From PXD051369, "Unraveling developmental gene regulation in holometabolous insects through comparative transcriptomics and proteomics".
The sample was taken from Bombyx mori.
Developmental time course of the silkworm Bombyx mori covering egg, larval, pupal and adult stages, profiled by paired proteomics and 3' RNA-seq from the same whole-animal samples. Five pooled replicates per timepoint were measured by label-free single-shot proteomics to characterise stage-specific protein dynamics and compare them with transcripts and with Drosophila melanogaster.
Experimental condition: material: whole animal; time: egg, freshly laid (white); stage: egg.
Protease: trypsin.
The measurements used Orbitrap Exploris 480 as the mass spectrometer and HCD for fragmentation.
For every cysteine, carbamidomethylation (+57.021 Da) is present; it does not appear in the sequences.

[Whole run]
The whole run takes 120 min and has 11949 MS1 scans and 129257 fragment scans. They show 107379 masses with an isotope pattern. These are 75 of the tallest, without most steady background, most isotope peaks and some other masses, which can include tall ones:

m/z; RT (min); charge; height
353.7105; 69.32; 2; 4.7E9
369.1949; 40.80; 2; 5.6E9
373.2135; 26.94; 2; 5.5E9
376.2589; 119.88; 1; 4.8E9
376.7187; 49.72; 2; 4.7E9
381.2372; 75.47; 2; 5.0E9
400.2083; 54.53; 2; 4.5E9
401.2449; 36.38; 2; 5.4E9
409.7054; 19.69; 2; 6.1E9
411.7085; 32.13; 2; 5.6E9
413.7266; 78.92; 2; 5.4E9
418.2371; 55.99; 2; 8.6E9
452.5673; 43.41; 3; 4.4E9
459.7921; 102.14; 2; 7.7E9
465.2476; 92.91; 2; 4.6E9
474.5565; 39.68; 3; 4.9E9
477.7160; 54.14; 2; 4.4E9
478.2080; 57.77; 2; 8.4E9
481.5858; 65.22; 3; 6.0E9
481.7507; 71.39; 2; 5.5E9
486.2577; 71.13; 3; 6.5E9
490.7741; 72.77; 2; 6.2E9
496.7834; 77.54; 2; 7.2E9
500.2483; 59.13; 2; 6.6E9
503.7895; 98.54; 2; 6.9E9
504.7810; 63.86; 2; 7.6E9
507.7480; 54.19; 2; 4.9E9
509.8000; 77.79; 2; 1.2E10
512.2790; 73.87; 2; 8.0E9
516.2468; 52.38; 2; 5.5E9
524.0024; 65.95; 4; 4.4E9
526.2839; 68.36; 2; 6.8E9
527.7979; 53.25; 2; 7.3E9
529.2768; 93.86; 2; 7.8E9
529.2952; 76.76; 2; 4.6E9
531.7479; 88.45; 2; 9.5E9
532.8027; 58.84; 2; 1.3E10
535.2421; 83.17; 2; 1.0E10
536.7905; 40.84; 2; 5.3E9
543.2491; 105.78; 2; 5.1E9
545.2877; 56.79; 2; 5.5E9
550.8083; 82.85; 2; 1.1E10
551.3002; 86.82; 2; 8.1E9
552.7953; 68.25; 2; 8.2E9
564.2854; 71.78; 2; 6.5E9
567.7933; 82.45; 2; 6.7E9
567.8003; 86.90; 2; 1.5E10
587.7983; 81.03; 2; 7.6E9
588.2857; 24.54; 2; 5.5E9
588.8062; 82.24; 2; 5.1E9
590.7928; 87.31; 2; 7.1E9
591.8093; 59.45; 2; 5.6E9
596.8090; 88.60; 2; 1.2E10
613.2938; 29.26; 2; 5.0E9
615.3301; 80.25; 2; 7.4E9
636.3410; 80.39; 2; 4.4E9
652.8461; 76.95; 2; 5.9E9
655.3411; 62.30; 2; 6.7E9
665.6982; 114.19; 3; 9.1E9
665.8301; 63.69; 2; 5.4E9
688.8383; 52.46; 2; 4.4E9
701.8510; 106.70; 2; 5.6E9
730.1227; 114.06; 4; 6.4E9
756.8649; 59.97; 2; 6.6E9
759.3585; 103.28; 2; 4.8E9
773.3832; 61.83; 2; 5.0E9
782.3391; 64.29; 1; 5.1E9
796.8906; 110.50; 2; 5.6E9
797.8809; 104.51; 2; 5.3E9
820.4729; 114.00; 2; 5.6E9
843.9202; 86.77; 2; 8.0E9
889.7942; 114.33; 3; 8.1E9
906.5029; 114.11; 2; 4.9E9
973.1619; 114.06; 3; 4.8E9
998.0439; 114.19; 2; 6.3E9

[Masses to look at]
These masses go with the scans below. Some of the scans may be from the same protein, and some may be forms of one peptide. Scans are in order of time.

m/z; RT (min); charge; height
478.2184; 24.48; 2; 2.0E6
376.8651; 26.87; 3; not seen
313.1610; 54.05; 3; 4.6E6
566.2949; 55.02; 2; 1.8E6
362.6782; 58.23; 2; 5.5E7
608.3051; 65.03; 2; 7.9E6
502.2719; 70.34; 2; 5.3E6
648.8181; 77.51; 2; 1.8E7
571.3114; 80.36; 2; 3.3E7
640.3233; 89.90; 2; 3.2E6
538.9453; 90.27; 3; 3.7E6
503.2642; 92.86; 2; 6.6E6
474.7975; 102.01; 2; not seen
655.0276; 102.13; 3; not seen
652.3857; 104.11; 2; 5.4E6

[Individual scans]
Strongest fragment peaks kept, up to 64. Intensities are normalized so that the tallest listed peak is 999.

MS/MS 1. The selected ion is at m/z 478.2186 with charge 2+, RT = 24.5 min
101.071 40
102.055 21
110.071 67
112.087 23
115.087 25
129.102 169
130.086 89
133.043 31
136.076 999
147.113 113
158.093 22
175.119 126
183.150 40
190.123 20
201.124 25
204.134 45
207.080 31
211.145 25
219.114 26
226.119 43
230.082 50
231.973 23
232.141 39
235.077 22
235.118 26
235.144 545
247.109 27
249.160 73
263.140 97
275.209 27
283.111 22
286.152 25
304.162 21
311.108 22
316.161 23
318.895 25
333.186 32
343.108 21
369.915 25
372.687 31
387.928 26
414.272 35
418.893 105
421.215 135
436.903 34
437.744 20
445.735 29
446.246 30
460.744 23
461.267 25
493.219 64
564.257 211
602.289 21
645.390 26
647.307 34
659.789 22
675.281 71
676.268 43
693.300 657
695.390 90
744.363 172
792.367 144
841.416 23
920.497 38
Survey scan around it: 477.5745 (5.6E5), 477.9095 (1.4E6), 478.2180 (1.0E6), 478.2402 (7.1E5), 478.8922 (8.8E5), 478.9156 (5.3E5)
Best candidate: YVEACSAR
Probability: 99%
Alternatives: nothing close
Assigned peaks: 102.055 immonium E; 112.087 immonium R-NH3; 133.043 immonium C(cam); 136.076 immonium Y; 158.093 y1-NH3; 175.119 y1; 235.144 a2; 263.140 b2; 316.161 y3-NH3; 333.186 y3; 493.219 y4; 564.257 y5; 676.268 y6-NH3; 693.300 y6; 792.367 y7

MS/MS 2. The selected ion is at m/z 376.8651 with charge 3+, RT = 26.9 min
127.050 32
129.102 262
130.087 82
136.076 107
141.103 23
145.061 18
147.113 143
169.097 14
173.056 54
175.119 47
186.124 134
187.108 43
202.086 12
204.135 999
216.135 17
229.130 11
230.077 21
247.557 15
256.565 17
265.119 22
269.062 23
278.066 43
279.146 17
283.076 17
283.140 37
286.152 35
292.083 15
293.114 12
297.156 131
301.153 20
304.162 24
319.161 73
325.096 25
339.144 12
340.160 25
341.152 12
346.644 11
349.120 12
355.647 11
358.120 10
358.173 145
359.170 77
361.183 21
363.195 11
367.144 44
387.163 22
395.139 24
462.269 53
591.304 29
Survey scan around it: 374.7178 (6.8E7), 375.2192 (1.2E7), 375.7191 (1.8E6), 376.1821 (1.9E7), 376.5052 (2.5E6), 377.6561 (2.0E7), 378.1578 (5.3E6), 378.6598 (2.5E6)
Best candidate: unknown

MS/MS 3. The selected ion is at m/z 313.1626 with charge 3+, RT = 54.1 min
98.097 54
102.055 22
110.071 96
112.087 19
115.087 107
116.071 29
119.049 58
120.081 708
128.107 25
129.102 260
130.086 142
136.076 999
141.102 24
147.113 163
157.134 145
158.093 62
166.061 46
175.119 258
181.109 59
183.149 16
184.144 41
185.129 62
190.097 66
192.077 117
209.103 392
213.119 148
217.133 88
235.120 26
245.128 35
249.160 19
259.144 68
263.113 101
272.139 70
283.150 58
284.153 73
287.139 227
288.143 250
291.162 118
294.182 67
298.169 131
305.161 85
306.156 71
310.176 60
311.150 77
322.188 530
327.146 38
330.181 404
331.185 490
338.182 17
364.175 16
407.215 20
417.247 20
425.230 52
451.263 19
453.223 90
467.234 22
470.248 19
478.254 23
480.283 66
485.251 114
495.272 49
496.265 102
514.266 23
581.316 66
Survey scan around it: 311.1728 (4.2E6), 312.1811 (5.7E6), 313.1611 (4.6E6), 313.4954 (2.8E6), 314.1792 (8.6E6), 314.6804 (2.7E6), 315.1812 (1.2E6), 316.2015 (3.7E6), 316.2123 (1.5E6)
Best candidate: AHPFYFR
Probability: 90%
Alternatives: nothing close
Assigned peaks: 110.071 immonium H; 112.087 immonium R-NH3; 120.081 immonium F; 136.076 immonium Y; 158.093 y1-NH3; 175.119 y1; 181.109 a2; 209.103 b2; 217.133 internal PF-CO; 235.120 internal HP; 245.128 internal PF; 288.143 b3-H2O; 305.161 y2-NH3; 306.156 b3; 322.188 y2; 425.230 a4; 453.223 b4; 485.251 y3

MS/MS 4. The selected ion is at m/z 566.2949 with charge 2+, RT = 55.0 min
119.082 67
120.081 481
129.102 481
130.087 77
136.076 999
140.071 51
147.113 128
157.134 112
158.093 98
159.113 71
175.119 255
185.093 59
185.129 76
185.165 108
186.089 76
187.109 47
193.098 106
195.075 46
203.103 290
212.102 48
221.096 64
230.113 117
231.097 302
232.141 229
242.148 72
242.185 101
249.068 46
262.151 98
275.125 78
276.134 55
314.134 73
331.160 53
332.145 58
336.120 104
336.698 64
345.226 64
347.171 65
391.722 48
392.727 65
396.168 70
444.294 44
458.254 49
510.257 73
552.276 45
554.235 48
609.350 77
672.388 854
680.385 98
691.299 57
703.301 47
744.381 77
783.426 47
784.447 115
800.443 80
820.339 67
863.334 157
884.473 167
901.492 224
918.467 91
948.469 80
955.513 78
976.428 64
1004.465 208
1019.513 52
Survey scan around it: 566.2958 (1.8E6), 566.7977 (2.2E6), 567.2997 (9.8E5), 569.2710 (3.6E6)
Best candidate: TETQPMVLGR
Probability: 99%
Alternatives: nothing close
Assigned peaks: 158.093 y1-NH3; 175.119 y1; 203.103 a2; 231.097 b2; 232.141 y2; 314.134 b3-H2O; 332.145 b3; 336.698 y6++; 345.226 y3; 444.294 y4; 672.388 y6; 783.426 y7-NH3; 800.443 y7; 884.473 y8-NH3; 901.492 y8

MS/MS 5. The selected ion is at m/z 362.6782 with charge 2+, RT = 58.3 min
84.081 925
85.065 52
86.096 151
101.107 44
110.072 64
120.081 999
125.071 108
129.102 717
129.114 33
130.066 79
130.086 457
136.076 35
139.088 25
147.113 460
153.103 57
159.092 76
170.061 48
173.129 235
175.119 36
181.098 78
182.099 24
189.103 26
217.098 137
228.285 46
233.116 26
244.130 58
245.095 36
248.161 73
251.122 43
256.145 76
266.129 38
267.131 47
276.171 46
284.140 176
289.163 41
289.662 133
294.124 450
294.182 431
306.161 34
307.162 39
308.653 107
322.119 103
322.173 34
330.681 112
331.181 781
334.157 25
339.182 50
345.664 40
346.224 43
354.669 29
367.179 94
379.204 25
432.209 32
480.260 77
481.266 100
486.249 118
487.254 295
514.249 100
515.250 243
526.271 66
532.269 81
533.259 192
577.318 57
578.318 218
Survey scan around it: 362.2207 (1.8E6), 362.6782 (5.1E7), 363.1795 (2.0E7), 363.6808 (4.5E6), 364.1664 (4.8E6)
Best candidate: not identified

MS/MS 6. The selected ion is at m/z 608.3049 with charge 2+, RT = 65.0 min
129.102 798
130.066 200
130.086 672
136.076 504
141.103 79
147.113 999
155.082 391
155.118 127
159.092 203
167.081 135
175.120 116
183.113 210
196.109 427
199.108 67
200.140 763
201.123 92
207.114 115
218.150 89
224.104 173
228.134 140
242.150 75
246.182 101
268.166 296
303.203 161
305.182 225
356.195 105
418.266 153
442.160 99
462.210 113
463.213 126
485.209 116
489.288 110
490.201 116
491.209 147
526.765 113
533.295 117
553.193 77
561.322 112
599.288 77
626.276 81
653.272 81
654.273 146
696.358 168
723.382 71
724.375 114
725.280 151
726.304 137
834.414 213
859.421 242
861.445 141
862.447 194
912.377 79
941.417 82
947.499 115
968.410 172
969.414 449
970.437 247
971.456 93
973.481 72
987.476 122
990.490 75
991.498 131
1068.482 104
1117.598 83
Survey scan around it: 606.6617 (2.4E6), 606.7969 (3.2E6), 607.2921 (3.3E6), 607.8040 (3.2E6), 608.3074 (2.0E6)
Best candidate: unknown

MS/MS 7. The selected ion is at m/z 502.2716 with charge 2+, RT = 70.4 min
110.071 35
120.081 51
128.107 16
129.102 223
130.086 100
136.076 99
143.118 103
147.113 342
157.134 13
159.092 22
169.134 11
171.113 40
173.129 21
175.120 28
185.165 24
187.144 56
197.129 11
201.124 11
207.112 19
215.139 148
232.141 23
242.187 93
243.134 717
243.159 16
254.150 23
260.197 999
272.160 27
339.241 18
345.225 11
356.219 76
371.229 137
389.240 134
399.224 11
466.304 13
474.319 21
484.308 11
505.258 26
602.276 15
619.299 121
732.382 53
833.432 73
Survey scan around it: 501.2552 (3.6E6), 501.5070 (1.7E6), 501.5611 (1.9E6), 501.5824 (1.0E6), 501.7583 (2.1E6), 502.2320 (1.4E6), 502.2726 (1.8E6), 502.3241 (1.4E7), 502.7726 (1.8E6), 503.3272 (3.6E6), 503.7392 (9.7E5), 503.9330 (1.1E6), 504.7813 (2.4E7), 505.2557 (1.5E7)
Best candidate: GLTLNCLGR
Probability: 90%
Alternatives: nothing close
Assigned peaks: 143.118 a2; 171.113 b2; 175.120 y1; 232.141 y2; 254.150 b3-H2O; 272.160 b3; 345.225 y3; 505.258 y4; 602.276 y5-NH3; 619.299 y5; 732.382 y6; 833.432 y7

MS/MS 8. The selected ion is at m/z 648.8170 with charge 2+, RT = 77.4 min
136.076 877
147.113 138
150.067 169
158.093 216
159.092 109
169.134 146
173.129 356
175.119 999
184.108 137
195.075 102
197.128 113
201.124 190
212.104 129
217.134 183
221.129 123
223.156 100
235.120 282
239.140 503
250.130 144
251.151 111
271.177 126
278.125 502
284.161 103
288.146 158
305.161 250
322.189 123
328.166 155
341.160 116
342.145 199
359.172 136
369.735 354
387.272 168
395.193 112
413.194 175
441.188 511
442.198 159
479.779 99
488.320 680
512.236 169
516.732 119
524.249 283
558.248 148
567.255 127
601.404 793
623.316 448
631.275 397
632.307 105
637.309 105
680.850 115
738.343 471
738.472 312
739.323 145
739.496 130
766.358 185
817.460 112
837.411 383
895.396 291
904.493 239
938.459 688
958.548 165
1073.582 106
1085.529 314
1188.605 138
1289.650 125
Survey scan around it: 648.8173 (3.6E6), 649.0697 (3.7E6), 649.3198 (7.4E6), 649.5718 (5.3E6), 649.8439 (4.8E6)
Best candidate: NPFTVDVGYER
Probability: 99%
Alternatives: nothing close
Assigned peaks: 136.076 immonium Y; 158.093 y1-NH3; 175.119 y1; 184.108 a2; 195.075 b2-NH3; 212.104 b2; 341.160 b3-H2O; 342.145 b3-NH3; 359.172 b3; 524.249 y4; 623.316 y5; 738.343 y6; 837.411 y7; 938.459 y8; 1085.529 y9

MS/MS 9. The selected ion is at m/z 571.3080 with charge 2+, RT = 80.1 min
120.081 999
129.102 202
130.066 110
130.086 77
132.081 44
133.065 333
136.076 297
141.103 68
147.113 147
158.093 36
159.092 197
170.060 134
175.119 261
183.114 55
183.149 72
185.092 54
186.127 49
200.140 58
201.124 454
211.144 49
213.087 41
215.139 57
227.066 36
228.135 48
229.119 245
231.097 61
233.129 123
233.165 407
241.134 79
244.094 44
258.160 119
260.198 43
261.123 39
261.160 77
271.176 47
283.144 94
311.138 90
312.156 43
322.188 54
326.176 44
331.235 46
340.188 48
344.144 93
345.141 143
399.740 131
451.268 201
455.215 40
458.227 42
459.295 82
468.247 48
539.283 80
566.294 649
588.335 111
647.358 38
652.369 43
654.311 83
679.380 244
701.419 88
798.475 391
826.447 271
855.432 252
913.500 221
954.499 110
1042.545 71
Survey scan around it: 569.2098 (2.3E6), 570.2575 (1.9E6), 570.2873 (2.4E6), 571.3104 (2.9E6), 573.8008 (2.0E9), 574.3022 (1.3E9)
Best candidate: VEDPLEQALK
Probability: 99%
Alternatives: nothing close
Assigned peaks: 129.102 y1-H2O; 130.086 y1-NH3; 147.113 y1; 201.124 a2; 229.119 b2; 260.198 y2; 331.235 y3; 340.188 internal PLE; 344.144 b3; 399.740 y7++; 455.215 internal EDPL; 459.295 y4; 468.247 internal PLEQ; 539.283 internal PLEQA; 588.335 y5; 652.369 internal PLEQAL; 701.419 y6; 798.475 y7; 913.500 y8; 1042.545 y9

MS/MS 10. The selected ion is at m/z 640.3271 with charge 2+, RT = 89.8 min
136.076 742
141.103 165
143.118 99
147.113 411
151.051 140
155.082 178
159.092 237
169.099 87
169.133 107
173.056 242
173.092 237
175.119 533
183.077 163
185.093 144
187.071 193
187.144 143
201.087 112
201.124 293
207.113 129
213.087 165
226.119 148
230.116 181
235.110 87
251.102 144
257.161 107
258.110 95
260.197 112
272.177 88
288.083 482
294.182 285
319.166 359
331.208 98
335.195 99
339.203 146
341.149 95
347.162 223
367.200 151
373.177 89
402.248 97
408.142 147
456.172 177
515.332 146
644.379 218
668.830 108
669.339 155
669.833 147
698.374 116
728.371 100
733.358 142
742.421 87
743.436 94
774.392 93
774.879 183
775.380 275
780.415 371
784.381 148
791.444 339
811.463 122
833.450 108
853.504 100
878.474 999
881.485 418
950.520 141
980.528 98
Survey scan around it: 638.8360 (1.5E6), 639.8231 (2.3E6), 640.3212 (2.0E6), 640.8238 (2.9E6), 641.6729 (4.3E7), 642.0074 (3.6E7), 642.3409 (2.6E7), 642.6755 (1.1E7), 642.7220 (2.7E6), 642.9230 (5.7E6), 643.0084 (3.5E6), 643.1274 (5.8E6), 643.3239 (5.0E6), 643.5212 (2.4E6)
Best candidate: EAEGIYEDLLK
Probability: 99%
Alternatives: nothing close
Assigned peaks: 136.076 immonium Y; 147.113 y1; 173.092 a2; 183.077 b2-H2O; 201.087 b2; 260.197 y2; 780.415 y6; 950.520 y8

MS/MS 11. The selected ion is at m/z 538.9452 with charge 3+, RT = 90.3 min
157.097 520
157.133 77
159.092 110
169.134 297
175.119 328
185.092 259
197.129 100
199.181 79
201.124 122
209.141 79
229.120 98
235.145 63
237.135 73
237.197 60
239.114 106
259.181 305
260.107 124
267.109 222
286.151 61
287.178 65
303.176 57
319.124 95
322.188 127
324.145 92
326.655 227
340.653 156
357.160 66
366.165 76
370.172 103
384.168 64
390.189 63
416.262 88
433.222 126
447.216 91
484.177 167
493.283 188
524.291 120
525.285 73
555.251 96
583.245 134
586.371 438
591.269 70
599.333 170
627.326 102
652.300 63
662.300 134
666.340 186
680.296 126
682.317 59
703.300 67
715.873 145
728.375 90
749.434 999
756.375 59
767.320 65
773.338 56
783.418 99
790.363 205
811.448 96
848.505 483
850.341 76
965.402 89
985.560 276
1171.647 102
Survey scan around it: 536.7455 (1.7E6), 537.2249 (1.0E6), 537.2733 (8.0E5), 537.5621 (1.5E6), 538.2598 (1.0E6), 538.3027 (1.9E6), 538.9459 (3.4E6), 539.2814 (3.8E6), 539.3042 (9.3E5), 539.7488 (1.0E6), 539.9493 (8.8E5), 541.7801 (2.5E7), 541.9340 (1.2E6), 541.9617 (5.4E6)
Best candidate: SPVCWHVYGLLQR
Probability: 99%
Alternatives: nothing close
Assigned peaks: 157.097 a2; 159.092 immonium W; 169.134 internal PV-CO; 175.119 y1; 185.092 b2; 197.129 internal PV; 209.141 internal HV-CO; 237.135 internal HV; 260.107 internal VC; 286.151 y2-NH3; 303.176 y2; 324.145 internal WH; 357.160 internal PVC; 384.168 b6++; 416.262 y3; 484.177 internal CWH; 493.283 y8++; 583.245 internal VCWH; 586.371 y5; 666.340 y10++; 680.296 internal PVCWH; 715.873 y11++; 749.434 y6; 848.505 y7; 985.560 y8; 1171.647 y9

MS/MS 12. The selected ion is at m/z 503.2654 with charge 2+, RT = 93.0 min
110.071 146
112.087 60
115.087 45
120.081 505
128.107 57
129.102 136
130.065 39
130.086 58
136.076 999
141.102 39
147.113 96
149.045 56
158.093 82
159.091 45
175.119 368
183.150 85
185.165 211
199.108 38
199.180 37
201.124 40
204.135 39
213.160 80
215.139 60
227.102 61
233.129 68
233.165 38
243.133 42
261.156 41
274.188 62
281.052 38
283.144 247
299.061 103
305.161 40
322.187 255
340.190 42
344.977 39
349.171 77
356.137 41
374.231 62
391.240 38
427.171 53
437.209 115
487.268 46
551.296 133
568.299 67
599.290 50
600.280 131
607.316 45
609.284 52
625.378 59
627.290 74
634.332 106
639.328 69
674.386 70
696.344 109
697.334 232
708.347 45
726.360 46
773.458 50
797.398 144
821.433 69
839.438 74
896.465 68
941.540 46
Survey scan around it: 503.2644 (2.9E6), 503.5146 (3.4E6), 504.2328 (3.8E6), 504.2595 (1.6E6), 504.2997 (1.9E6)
Best candidate: no confident match

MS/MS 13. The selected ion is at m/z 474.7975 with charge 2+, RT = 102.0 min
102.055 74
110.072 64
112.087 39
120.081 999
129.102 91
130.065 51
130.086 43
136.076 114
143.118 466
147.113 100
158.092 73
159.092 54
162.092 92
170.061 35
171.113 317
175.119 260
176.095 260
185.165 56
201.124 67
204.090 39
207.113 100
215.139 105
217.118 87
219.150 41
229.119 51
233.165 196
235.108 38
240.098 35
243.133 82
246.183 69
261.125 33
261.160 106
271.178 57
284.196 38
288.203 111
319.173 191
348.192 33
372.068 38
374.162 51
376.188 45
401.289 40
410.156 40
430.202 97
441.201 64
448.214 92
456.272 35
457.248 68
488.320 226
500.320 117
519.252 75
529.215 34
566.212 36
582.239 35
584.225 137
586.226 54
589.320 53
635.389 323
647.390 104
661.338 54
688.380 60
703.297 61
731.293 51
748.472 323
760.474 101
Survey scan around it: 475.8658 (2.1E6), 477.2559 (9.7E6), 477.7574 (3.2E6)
Best candidate: no peptide assigned

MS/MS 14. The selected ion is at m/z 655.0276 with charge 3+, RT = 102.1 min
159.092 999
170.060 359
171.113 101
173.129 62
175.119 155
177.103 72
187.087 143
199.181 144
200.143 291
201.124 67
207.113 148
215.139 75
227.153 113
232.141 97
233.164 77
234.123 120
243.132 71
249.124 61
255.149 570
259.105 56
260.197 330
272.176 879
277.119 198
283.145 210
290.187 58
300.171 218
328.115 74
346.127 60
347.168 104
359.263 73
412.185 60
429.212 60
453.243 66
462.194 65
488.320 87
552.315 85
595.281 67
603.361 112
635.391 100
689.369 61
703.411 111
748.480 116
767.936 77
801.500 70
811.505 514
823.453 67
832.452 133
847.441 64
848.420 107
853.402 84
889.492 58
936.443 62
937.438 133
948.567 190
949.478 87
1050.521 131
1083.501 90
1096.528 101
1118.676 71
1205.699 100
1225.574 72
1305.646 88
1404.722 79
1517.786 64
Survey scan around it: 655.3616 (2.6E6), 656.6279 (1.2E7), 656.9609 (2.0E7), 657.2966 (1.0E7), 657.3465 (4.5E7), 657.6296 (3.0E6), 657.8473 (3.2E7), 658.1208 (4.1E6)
Best candidate: WLEESLSGLHPNVAAVLK
Probability: 99%
Alternatives: nothing close
Assigned peaks: 159.092 immonium W; 171.113 internal GL; 173.129 internal SL-CO; 201.124 internal SL; 215.139 internal LE-CO; 243.132 internal LE; 260.197 y2; 272.176 a2; 300.171 b2; 328.115 internal EES-H2O; 346.127 internal EES; 359.263 y3; 429.212 b3; 453.243 internal PNVAA; 552.315 internal PNVAAV; 603.361 y12++; 703.411 y14++; 767.936 y15++; 811.505 y8; 823.453 y16-H2O++; 832.452 y16++; 948.567 y9; 1118.676 y11; 1205.699 y12

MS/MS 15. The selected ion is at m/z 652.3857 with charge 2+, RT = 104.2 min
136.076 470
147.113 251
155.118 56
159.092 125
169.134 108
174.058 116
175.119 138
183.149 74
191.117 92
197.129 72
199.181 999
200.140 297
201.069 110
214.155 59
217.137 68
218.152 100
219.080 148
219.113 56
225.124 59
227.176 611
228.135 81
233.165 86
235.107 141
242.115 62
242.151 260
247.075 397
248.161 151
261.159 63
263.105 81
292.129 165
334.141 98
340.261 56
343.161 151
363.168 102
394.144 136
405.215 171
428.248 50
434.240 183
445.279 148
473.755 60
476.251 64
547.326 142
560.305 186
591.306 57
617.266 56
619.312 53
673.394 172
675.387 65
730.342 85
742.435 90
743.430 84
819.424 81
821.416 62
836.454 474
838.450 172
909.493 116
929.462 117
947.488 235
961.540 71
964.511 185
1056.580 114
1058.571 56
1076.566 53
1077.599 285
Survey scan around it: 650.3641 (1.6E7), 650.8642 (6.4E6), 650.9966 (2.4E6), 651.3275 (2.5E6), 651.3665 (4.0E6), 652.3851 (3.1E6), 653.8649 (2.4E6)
Best candidate: LIIQYIDNLAK
Probability: 99%
Alternatives: nothing close
Assigned peaks: 136.076 immonium Y; 147.113 y1; 199.181 a2; 200.140 y2-H2O; 214.155 internal IQ-CO; 218.152 y2; 227.176 b2; 228.135 internal NL; 242.151 internal IQ; 292.129 internal QY; 340.261 b3; 343.161 internal IDN; 405.215 internal IQY; 428.248 y4-NH3; 445.279 y4; 473.755 y8-H2O++; 560.305 y5; 673.394 y6; 819.424 y7-NH3; 836.454 y7; 947.488 y8-NH3; 964.511 y8; 1077.599 y9

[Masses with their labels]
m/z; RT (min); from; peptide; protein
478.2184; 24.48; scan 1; YVEACSAR; N-alpha-acetyltransferase 15, NatA auxiliary subunit (A0A8R1WJQ2)
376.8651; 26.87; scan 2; unassigned; -
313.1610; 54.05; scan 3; AHPFYFR; N-alpha-acetyltransferase 15, NatA auxiliary subunit (A0A8R1WJQ2)
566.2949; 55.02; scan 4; TETQPMVLGR; N-alpha-acetyltransferase 15, NatA auxiliary subunit (A0A8R1WJQ2)
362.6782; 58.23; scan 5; unassigned; -
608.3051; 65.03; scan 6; unassigned; -
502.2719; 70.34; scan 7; GLTLNCLGR; N-alpha-acetyltransferase 15, NatA auxiliary subunit (A0A8R1WJQ2)
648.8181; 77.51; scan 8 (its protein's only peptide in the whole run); NPFTVDVGYER; Actin-related protein 3 (A0A8R1WLE4) (rests on one peptide)
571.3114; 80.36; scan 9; VEDPLEQALK; N-alpha-acetyltransferase 15, NatA auxiliary subunit (A0A8R1WJQ2)
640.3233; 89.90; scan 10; EAEGIYEDLLK; N-alpha-acetyltransferase 15, NatA auxiliary subunit (A0A8R1WJQ2)
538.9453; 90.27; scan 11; SPVCWHVYGLLQR; N-alpha-acetyltransferase 15, NatA auxiliary subunit (A0A8R1WJQ2)
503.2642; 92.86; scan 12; unassigned; -
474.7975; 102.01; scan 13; unassigned; -
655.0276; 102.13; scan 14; WLEESLSGLHPNVAAVLK; N-alpha-acetyltransferase 15, NatA auxiliary subunit (A0A8R1WJQ2)
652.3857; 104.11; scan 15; LIIQYIDNLAK; N-alpha-acetyltransferase 15, NatA auxiliary subunit (A0A8R1WJQ2)

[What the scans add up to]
- Scans 1, 3, 4, 7, 9, 10, 11, 14 and 15: 9 peptides of N-alpha-acetyltransferase 15, NatA auxiliary subunit (A0A8R1WJQ2). These scans cover residues 54-62, 80-92, 241-251, 345-355, 550-556, 651-660, 719-746 and 822-829 of its 864 residues.